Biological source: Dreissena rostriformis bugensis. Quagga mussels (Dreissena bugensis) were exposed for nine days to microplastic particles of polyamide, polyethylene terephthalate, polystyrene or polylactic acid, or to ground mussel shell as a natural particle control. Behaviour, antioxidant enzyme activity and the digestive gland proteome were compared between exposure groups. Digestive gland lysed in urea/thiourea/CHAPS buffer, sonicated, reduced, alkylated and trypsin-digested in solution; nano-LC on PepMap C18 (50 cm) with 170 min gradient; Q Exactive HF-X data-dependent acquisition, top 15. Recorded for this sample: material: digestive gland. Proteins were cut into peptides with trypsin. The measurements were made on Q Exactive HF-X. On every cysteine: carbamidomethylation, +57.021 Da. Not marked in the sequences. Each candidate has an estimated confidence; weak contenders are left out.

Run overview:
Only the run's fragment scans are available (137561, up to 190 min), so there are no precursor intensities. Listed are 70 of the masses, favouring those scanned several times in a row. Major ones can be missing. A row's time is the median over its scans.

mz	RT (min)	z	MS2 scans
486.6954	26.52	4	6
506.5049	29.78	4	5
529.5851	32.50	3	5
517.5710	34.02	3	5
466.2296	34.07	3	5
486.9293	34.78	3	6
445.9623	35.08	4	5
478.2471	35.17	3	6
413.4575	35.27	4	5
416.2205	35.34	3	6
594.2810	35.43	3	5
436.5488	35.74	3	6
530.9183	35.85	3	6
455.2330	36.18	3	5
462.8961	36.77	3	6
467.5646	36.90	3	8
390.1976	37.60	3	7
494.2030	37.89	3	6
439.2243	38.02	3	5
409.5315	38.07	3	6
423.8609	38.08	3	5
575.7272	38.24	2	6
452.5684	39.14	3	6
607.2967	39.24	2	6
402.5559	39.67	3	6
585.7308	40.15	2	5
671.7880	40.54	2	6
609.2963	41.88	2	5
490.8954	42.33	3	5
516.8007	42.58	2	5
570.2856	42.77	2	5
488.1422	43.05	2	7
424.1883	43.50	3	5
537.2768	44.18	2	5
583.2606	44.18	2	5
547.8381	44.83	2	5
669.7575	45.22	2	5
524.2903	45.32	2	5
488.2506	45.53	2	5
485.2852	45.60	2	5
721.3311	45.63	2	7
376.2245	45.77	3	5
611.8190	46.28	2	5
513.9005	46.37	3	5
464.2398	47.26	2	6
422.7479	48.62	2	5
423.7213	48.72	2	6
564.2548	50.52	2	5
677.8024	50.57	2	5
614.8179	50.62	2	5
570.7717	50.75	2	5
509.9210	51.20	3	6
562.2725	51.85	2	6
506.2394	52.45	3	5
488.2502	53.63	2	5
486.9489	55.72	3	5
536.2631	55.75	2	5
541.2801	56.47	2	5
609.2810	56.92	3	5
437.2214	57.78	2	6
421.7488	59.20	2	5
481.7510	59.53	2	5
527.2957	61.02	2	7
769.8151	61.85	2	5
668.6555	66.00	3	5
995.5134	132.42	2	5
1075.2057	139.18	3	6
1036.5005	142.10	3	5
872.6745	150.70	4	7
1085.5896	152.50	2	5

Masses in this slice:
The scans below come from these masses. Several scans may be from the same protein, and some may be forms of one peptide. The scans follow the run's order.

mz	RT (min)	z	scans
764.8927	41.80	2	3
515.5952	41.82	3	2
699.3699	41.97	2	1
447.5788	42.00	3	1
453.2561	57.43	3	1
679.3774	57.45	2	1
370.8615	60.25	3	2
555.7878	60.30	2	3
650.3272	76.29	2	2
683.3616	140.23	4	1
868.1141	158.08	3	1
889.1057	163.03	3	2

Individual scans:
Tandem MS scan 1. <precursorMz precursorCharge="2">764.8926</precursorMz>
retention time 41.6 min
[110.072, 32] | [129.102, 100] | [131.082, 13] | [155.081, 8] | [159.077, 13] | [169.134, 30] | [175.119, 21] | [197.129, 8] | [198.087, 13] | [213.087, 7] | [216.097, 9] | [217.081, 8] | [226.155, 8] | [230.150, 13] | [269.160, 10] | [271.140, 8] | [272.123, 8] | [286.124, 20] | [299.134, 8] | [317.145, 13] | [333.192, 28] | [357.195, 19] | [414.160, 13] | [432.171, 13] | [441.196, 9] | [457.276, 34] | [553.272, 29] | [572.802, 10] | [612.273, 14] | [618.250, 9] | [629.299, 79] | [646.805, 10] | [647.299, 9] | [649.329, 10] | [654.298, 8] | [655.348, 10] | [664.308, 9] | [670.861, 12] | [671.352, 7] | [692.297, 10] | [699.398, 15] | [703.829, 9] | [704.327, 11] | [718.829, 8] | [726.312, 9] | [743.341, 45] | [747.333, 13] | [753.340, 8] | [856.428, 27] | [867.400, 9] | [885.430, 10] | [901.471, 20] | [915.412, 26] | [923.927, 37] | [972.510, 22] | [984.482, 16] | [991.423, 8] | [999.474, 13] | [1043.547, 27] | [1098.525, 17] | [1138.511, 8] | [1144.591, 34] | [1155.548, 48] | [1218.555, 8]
Best candidate: MGPVTAASDNKPNVK 99%
From: Uncharacterized protein (DPMN_097179, A0A9D4LA33, Dreissena polymorpha)
Assignments: 129.102 -> y1-18, 286.124 -> b3, 457.276 -> y4, 572.802 -> y11^2+, 670.861 -> y13^2+, 901.471 -> y8, 972.510 -> y9, 1043.547 -> y10, 1144.591 -> y11

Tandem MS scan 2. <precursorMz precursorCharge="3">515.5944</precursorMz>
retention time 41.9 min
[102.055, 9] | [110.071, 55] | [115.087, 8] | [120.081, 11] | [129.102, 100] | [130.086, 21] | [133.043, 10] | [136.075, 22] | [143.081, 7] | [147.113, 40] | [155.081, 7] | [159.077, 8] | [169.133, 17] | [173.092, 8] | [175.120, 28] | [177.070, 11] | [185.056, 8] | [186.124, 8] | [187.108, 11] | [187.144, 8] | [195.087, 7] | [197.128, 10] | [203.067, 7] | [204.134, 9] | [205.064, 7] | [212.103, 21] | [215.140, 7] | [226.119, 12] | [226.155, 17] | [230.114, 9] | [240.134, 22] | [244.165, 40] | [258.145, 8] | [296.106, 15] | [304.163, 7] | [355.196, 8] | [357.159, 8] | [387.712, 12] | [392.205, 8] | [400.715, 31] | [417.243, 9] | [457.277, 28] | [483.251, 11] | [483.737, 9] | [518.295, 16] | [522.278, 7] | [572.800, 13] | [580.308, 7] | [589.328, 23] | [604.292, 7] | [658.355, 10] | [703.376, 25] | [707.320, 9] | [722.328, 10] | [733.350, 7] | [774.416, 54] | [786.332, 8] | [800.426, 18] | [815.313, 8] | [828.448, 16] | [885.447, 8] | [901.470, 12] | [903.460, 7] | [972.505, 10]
Against scan 1, this peptide measures about 15.99 Da heavier. The peaks in common include that scan's y4, y8, y9 and y11^2+.
Best candidate: M(ox)GPVTAASDNKPNVK 90%
From: Uncharacterized protein (DPMN_097179, A0A9D4LA33, Dreissena polymorpha)
Assignments: 129.102 -> y1-18, 130.086 -> y1-17, 147.113 -> y1, 177.070 -> a2, 205.064 -> b2, 457.277 -> y4, 522.278 -> y10^2+, 572.800 -> y11^2+, 580.308 -> b7-64, 901.470 -> y8, 972.505 -> y9

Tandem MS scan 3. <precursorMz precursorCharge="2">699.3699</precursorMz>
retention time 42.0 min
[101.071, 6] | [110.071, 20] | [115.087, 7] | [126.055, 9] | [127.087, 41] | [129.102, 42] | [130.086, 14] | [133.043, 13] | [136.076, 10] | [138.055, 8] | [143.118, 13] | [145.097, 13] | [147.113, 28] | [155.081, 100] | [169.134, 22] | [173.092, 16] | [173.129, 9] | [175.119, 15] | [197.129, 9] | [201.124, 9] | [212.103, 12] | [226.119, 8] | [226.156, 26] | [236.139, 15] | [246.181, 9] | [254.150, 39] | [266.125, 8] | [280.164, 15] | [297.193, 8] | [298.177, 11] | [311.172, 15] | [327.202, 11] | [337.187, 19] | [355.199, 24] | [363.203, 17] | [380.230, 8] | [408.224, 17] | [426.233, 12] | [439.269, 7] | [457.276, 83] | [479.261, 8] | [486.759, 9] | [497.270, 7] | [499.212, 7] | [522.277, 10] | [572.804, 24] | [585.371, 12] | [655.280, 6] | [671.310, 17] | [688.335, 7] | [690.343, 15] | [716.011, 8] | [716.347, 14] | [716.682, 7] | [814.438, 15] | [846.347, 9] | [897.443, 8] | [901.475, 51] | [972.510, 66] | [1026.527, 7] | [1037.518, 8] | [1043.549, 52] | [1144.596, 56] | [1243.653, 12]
Relative to scan 1, this peptide measures about 131.05 Da lighter. Shared peaks include scan 1's y4, y8, y9, y10, y11 and y11^2+. Moved by the same mass: scan 1's b3 to 155.081 (b2 here).
Best candidate: GPVTAASDNKPNVK 99%
From: Uncharacterized protein (DPMN_097179, A0A9D4LA33, Dreissena polymorpha)
Assignments: 127.087 -> a2, 129.102 -> y1-18, 130.086 -> y1-17, 145.097 -> int TA-28, 147.113 -> y1, 155.081 -> b2, 169.134 -> int PV-28, 173.092 -> int TA, 173.129 -> int VT-28, 197.129 -> int PV, 201.124 -> int VT, 212.103 -> int PN, 226.156 -> a3, 236.139 -> b3-18, 246.181 -> y2, 254.150 -> b3, 280.164 -> int PVT-18, 298.177 -> int PVT, 311.172 -> int PNV, 327.202 -> a4, 337.187 -> b4-18, 355.199 -> b4, 408.224 -> b5-18, 426.233 -> b5, 439.269 -> y4-18, 457.276 -> y4, 479.261 -> b6-18, 486.759 -> y9^2+, 497.270 -> b6, 522.277 -> y10^2+, 572.804 -> y11^2+, 585.371 -> y5, 814.438 -> y7, 901.475 -> y8, 972.510 -> y9, 1026.527 -> y10-17, 1043.549 -> y10, 1144.596 -> y11, 1243.653 -> y12

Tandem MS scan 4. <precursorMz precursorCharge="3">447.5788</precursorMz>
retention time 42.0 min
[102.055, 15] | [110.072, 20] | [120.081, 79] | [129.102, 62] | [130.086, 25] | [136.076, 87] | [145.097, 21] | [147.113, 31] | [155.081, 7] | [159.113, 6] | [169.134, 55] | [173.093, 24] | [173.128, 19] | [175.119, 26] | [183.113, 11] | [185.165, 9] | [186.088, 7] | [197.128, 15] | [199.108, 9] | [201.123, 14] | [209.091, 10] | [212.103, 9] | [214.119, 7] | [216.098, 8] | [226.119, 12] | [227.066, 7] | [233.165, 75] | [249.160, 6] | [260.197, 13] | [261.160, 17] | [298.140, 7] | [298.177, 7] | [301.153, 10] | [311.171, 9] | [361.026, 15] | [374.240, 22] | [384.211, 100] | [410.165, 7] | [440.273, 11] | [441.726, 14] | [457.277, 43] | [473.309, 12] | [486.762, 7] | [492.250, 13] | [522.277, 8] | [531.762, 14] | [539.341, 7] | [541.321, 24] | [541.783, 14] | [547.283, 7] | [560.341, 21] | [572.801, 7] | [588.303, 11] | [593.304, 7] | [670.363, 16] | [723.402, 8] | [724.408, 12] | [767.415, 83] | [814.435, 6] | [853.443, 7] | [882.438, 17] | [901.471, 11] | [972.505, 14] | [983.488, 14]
Relative to scan 3, this peptide measures about 57.01 Da lighter. Recurring here: that scan's y1, y4, y7, y8, y9, y9^2+, y10^2+ and y11^2+.
Best candidate: PVTAASDNKPNVK 99%
From: Uncharacterized protein (DPMN_097179, A0A9D4LA33, Dreissena polymorpha)
Assignments: 129.102 -> y1-18, 130.086 -> y1-17, 147.113 -> y1, 169.134 -> a2, 197.128 -> b2, 298.177 -> b3, 457.277 -> y4, 486.762 -> y9^2+, 522.277 -> y10^2+, 572.801 -> y11^2+, 814.435 -> y7, 901.471 -> y8, 972.505 -> y9

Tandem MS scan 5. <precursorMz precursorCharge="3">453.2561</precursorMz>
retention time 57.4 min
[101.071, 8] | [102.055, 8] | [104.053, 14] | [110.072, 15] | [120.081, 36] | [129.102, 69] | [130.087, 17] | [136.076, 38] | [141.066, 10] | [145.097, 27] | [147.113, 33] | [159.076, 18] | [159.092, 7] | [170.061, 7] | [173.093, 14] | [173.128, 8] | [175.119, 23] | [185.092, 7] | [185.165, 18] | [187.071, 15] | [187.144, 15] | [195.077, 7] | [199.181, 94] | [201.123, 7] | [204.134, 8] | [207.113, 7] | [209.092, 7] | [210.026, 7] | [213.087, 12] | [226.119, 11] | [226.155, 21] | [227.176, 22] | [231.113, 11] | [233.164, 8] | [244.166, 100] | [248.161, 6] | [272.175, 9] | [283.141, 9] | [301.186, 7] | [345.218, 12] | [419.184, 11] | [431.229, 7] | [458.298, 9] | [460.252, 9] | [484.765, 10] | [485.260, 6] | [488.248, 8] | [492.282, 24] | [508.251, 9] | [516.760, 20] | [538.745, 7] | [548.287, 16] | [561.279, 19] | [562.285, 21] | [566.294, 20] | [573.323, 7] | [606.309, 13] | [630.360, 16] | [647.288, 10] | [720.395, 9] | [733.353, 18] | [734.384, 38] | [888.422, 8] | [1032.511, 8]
Best candidate: LLVGNKCDLTPK 99%
From: Uncharacterized protein (DPMN_097179, A0A9D4LA33, Dreissena polymorpha)
Assignments: 129.102 -> y1-18, 130.087 -> y1-17, 147.113 -> y1, 199.181 -> a2, 226.155 -> y2-18, 227.176 -> b2, 244.166 -> y2, 345.218 -> y3, 431.229 -> y7^2+, 458.298 -> y4, 488.248 -> y8^2+, 508.251 -> y9-17^2+, 516.760 -> y9^2+, 566.294 -> y10^2+, 573.323 -> y5, 733.353 -> y6, 1032.511 -> y9

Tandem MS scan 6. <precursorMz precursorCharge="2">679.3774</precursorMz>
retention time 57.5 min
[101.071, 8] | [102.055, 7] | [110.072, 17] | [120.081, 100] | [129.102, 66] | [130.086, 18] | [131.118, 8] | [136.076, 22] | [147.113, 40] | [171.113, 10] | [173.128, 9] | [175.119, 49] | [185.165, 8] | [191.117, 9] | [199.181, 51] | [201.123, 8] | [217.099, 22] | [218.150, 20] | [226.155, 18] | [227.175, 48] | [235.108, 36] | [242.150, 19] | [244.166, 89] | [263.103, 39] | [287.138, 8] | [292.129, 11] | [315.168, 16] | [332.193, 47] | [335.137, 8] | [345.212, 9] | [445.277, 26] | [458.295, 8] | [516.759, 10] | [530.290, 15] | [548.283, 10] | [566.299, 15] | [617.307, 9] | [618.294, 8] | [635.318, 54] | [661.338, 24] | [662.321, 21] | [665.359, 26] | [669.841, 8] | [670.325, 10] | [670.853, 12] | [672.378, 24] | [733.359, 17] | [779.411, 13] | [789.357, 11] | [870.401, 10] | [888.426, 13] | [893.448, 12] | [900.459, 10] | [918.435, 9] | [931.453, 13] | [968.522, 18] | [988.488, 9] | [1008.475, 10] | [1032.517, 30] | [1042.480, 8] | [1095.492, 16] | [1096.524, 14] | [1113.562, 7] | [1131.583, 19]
Same neutral mass as scan 5, in a different charge state and at about the same time. The peaks in common include that scan's y1, y2, y3, y4, y6, y9, y9^2+ and y10^2+.
Best candidate: LLVGNKCDLTPK 99%
From: Uncharacterized protein (DPMN_097179, A0A9D4LA33, Dreissena polymorpha)
Assignments: 129.102 -> y1-18, 130.086 -> y1-17, 147.113 -> y1, 199.181 -> a2, 226.155 -> y2-18, 227.175 -> b2, 244.166 -> y2, 345.212 -> y3, 458.295 -> y4, 516.759 -> y9^2+, 566.299 -> y10^2+, 733.359 -> y6, 900.459 -> b8, 1032.517 -> y9, 1113.562 -> y10-18, 1131.583 -> y10

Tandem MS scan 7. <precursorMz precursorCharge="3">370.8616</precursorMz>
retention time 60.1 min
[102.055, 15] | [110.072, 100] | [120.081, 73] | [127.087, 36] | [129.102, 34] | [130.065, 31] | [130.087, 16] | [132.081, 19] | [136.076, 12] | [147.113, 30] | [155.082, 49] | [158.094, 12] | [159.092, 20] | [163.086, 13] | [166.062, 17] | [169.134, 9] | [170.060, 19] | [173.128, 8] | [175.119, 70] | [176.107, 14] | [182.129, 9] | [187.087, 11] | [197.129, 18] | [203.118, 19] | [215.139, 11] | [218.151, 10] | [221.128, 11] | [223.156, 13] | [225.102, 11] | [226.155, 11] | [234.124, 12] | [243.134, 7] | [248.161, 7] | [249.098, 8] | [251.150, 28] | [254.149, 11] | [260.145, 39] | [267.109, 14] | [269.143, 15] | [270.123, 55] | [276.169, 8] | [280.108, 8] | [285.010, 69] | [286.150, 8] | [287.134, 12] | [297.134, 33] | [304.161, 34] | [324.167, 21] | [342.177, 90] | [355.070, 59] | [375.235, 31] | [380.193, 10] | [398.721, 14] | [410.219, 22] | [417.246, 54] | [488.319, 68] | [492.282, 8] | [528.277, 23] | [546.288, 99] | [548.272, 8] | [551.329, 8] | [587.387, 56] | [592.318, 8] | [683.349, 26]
Best candidate: QWLHEIER 99%
From: Uncharacterized protein (DPMN_097179, A0A9D4LA33, Dreissena polymorpha)
Assignments: 102.055 -> imm(E), 110.072 -> imm(H), 158.094 -> y1-17, 159.092 -> imm(W), 175.119 -> y1, 286.150 -> y2-18, 287.134 -> y2-17, 297.134 -> b2-18, 304.161 -> y2, 342.177 -> y5^2+, 380.193 -> int LHE, 398.721 -> y6^2+, 410.219 -> b3-18, 417.246 -> y3, 528.277 -> y4-18, 546.288 -> y4, 683.349 -> y5

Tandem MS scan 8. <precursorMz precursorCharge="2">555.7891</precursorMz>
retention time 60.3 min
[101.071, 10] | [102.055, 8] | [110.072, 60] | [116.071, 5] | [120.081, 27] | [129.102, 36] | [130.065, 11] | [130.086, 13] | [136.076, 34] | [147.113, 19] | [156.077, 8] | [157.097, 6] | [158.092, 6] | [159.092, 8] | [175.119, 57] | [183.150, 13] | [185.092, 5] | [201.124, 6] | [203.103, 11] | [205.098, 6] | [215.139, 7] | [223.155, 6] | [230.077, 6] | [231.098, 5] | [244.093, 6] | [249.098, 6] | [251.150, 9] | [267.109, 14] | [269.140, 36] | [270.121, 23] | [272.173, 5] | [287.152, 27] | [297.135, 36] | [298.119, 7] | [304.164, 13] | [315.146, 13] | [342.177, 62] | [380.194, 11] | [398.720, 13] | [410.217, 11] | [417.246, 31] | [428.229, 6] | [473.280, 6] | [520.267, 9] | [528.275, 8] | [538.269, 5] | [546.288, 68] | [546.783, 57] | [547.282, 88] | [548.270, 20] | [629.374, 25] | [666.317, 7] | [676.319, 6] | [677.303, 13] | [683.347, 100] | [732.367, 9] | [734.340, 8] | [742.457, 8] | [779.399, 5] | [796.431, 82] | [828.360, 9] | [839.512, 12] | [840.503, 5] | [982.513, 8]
Same neutral mass as scan 7, at another charge and at about the same time. Shared peaks include that scan's y1, y2, y3, y4, y5, y5^2+ and y6^2+.
Best candidate: QWLHEIER 99%
From: Uncharacterized protein (DPMN_097179, A0A9D4LA33, Dreissena polymorpha)
Assignments: 101.071 -> a1, 102.055 -> imm(E), 110.072 -> imm(H), 158.092 -> y1-17, 159.092 -> imm(W), 175.119 -> y1, 223.155 -> int LH-28, 249.098 -> int HE-18, 251.150 -> int LH, 267.109 -> int HE, 287.152 -> a2, 297.135 -> b2-18, 298.119 -> b2-17, 304.164 -> y2, 315.146 -> b2, 342.177 -> y5^2+, 380.194 -> int LHE, 398.720 -> y6^2+, 410.217 -> b3-18, 417.246 -> y3, 428.229 -> b3, 528.275 -> y4-18, 546.288 -> y4, 546.783 -> precursor-18^2+, 666.317 -> y5-17, 676.319 -> b5-18, 677.303 -> b5-17, 683.347 -> y5, 779.399 -> y6-17, 796.431 -> y6, 982.513 -> y7

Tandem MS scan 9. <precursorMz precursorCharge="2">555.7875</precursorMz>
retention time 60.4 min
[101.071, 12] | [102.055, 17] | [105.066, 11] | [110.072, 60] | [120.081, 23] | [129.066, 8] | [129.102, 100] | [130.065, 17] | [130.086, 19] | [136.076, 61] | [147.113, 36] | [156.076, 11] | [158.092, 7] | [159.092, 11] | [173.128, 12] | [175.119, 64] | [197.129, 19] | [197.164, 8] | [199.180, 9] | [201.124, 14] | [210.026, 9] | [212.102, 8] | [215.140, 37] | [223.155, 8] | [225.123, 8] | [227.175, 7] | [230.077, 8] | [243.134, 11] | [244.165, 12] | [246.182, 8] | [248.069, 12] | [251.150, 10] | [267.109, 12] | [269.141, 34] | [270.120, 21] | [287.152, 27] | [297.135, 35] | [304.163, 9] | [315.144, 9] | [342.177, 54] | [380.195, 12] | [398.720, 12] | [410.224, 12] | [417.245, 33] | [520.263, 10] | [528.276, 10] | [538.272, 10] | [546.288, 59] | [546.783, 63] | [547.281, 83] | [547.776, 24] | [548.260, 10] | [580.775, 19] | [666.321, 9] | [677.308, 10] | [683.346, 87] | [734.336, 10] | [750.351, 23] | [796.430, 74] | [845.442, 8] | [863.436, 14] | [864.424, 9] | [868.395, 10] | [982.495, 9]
The same neutral mass as scan 7, at another charge and at about the same time. Recurring here: scan 7's y1, y2, y3, y4, y5, y5^2+ and y6^2+.
Best candidate: QWLHEIER 99%
From: Uncharacterized protein (DPMN_097179, A0A9D4LA33, Dreissena polymorpha)
Assignments: 101.071 -> a1, 102.055 -> imm(E), 110.072 -> imm(H), 158.092 -> y1-17, 159.092 -> imm(W), 175.119 -> y1, 215.140 -> int EI-28, 223.155 -> int LH-28, 225.123 -> int EI-18, 243.134 -> int EI, 251.150 -> int LH, 267.109 -> int HE, 287.152 -> a2, 297.135 -> b2-18, 304.163 -> y2, 315.144 -> b2, 342.177 -> y5^2+, 380.195 -> int LHE, 398.720 -> y6^2+, 417.245 -> y3, 528.276 -> y4-18, 546.288 -> y4, 546.783 -> precursor-18^2+, 547.281 -> precursor-18^2+ 13C, 548.260 -> b4-17, 666.321 -> y5-17, 677.308 -> b5-17, 683.346 -> y5, 796.430 -> y6

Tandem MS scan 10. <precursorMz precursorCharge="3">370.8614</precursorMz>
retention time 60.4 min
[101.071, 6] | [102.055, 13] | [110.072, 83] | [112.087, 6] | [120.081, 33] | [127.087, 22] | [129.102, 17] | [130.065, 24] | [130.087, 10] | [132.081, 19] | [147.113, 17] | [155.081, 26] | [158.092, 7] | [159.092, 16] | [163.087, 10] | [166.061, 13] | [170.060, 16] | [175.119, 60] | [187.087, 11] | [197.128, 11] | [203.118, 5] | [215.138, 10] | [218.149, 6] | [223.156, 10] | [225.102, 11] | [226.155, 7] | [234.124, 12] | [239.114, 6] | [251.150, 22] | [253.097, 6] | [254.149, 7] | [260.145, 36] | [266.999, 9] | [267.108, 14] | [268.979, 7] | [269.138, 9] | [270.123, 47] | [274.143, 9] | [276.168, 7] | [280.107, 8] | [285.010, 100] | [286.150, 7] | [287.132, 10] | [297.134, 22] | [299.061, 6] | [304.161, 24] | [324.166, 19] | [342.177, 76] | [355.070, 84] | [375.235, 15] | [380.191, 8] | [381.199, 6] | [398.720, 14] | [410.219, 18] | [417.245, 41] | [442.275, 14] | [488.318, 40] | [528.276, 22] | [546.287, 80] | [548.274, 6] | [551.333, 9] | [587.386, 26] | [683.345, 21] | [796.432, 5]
Same precursor as scan 7 and at about the same time. The peaks in common include scan 7's y1, y2, y3, y4, y5, y5^2+ and y6^2+.
Best candidate: QWLHEIER 99%
From: Uncharacterized protein (DPMN_097179, A0A9D4LA33, Dreissena polymorpha)
Assignments: 101.071 -> a1, 102.055 -> imm(E), 110.072 -> imm(H), 112.087 -> imm(R-17), 158.092 -> y1-17, 159.092 -> imm(W), 175.119 -> y1, 274.143 -> b4-18^2+, 286.150 -> y2-18, 287.132 -> y2-17, 297.134 -> b2-18, 304.161 -> y2, 342.177 -> y5^2+, 380.191 -> int LHE, 398.720 -> y6^2+, 410.219 -> b3-18, 417.245 -> y3, 528.276 -> y4-18, 546.287 -> y4, 683.345 -> y5, 796.432 -> y6

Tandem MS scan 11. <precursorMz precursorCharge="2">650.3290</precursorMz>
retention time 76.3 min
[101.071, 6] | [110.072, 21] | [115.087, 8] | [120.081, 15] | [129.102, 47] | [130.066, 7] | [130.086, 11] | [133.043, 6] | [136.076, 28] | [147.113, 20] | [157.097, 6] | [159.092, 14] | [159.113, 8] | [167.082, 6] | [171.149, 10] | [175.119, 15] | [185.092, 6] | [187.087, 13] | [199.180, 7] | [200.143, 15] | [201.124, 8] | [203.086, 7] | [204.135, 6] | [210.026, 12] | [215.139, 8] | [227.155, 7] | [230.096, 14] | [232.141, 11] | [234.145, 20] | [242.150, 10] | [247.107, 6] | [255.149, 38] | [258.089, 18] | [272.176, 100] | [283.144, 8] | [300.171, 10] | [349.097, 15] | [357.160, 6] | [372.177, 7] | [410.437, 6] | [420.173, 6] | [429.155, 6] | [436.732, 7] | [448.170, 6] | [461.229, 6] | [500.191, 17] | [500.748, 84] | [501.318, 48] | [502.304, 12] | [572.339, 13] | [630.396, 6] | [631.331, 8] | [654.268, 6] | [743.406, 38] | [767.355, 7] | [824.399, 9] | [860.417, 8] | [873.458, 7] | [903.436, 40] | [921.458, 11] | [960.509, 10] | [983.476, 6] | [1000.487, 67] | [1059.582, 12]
Best candidate: WIPCGNAPGLSK 99%
From: WH1 domain-containing protein (DPMN_088848, A0A9D4KVA4, Dreissena polymorpha)
Assignments: 129.102 -> y1-18, 130.086 -> y1-17, 133.043 -> imm(C(cam)), 147.113 -> y1, 159.092 -> imm(W), 201.124 -> int LS, 230.096 -> int PC-28, 234.145 -> y2, 258.089 -> int PC, 272.176 -> a2, 300.171 -> b2, 429.155 -> int PCGN, 500.191 -> int PCGNA, 500.748 -> y10^2+, 572.339 -> y6, 743.406 -> y8, 903.436 -> y9, 1000.487 -> y10

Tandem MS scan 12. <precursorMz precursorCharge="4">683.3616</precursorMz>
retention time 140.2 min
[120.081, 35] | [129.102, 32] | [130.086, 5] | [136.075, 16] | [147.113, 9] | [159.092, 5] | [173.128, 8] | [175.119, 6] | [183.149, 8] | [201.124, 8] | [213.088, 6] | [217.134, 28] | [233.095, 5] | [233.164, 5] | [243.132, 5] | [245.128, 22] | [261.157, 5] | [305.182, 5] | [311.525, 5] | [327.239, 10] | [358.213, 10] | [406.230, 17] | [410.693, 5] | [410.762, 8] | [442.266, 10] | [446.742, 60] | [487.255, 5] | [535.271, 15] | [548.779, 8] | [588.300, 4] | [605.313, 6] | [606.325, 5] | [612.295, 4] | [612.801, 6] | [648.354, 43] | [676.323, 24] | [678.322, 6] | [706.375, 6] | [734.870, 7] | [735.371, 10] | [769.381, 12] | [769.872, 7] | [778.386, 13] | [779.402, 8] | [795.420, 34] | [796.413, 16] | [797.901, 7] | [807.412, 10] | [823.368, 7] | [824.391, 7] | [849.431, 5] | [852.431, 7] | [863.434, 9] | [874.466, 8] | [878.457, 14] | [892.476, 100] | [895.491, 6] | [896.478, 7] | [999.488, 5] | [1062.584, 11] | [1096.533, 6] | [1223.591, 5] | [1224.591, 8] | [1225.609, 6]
Best candidate: KVVDYTTAKEFADSIGIPFLETSAK 99%
From: Uncharacterized protein (DPMN_097179, A0A9D4LA33, Dreissena polymorpha)
Assignments: 120.081 -> imm(F), 129.102 -> y1-18, 130.086 -> y1-17, 136.075 -> imm(Y), 147.113 -> y1, 201.124 -> y2-17, 217.134 -> int PF-28, 233.164 -> int FL-28, 243.132 -> int LE, 245.128 -> int PF, 261.157 -> int FL, 305.182 -> y3, 327.239 -> b3, 358.213 -> int IPF, 406.230 -> y4, 442.266 -> b4, 446.742 -> y8^2+, 487.255 -> int PFLE, 535.271 -> y5, 588.300 -> b5-17, 648.354 -> y6, 706.375 -> b6, 734.870 -> b13^2+, 735.371 -> b13^2+ 13C, 769.381 -> b14-18^2+, 769.872 -> b14-17^2+, 778.386 -> b14^2+, 795.420 -> y7, 863.434 -> b16^2+, 874.466 -> y8-18, 878.457 -> b8, 892.476 -> y8, 1062.584 -> y10

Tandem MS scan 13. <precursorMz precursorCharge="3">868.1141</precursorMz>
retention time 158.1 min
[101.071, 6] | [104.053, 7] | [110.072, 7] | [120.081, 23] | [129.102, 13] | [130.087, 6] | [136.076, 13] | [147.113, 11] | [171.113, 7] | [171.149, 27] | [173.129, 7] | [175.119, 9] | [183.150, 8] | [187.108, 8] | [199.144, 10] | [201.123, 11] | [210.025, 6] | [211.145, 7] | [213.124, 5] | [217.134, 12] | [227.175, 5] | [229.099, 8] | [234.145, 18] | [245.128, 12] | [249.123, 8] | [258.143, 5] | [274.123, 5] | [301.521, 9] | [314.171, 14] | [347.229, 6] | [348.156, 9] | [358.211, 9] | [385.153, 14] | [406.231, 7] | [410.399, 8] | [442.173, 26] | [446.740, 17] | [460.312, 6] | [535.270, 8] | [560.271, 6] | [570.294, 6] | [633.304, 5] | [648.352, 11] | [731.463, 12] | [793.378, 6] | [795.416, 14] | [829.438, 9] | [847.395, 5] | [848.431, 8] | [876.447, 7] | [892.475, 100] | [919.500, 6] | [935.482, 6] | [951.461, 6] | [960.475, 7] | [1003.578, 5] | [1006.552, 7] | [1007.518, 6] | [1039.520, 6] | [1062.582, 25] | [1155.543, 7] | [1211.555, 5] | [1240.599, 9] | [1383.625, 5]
Relative to scan 12, this peptide measures about 128.10 Da lighter. Recurring here: that scan's y1, y4, y5, y6, y7, y8, y8^2+ and y10. Shifted by that mass: that scan's b3 to 199.144 (b2 here), b4 to 314.171 (b3 here).
Best candidate: VVDYTTAKEFADSIGIPFLETSAK 90%
From: Uncharacterized protein (DPMN_097179, A0A9D4LA33, Dreissena polymorpha)
Assignments: 120.081 -> imm(F), 129.102 -> y1-18, 130.087 -> y1-17, 136.076 -> imm(Y), 147.113 -> y1, 171.113 -> int IG, 171.149 -> a2, 183.150 -> int IP-28, 199.144 -> b2, 201.123 -> y2-17, 211.145 -> int IP, 217.134 -> int PF-28, 245.128 -> int PF, 258.143 -> int KE, 314.171 -> b3, 348.156 -> int EFA, 358.211 -> int IPF, 406.231 -> y4, 446.740 -> y8^2+, 535.270 -> y5, 560.271 -> b5-18, 648.352 -> y6, 795.416 -> y7, 892.475 -> y8, 1007.518 -> b9, 1062.582 -> y10

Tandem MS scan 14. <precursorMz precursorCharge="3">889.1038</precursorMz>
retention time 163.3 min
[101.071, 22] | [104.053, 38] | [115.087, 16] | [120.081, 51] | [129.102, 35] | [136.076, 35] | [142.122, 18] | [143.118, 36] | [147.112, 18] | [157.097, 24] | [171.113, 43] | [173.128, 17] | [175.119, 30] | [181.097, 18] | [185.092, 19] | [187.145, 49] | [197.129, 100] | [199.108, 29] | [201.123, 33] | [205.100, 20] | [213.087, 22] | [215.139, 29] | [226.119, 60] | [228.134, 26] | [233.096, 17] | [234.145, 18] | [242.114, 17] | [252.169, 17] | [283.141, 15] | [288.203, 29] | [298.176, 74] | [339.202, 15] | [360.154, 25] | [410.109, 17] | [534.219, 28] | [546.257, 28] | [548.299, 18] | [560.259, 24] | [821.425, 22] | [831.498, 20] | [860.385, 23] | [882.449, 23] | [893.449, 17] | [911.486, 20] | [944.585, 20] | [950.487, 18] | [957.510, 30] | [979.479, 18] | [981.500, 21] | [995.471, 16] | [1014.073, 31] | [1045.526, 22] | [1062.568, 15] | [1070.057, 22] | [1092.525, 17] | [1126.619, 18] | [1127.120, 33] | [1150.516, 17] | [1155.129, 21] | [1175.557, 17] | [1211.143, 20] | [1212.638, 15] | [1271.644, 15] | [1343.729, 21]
Best candidate: not identified

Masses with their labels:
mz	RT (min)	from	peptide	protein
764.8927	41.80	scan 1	MGPVTAASDNKPNVK	Uncharacterized protein (A0A9D4LA33)
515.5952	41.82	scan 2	M(ox)GPVTAASDNKPNVK	Uncharacterized protein (A0A9D4LA33)
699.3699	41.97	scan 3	GPVTAASDNKPNVK	Uncharacterized protein (A0A9D4LA33)
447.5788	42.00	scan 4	PVTAASDNKPNVK	Uncharacterized protein (A0A9D4LA33)
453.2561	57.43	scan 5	LLVGNKCDLTPK	Uncharacterized protein (A0A9D4LA33)
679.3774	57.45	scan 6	LLVGNKCDLTPK	Uncharacterized protein (A0A9D4LA33)
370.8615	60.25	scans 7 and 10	QWLHEIER	Uncharacterized protein (A0A9D4LA33)
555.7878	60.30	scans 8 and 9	QWLHEIER	Uncharacterized protein (A0A9D4LA33)
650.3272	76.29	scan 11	WIPCGNAPGLSK	WH1 domain-containing protein (A0A9D4KVA4)
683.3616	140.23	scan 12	KVVDYTTAKEFADSIGIPFLETSAK	Uncharacterized protein (A0A9D4LA33)
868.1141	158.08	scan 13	VVDYTTAKEFADSIGIPFLETSAK	Uncharacterized protein (A0A9D4LA33)
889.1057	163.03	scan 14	unknown	-

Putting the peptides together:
- Scans 1, 2, 3, 4, 5, 6, 7, 8, 9, 10, 12 and 13: 7 peptides of Uncharacterized protein (DPMN_097179, A0A9D4LA33, Dreissena polymorpha). These scans cover residues 96-103, 112-148 and 168-182 of its 197 residues.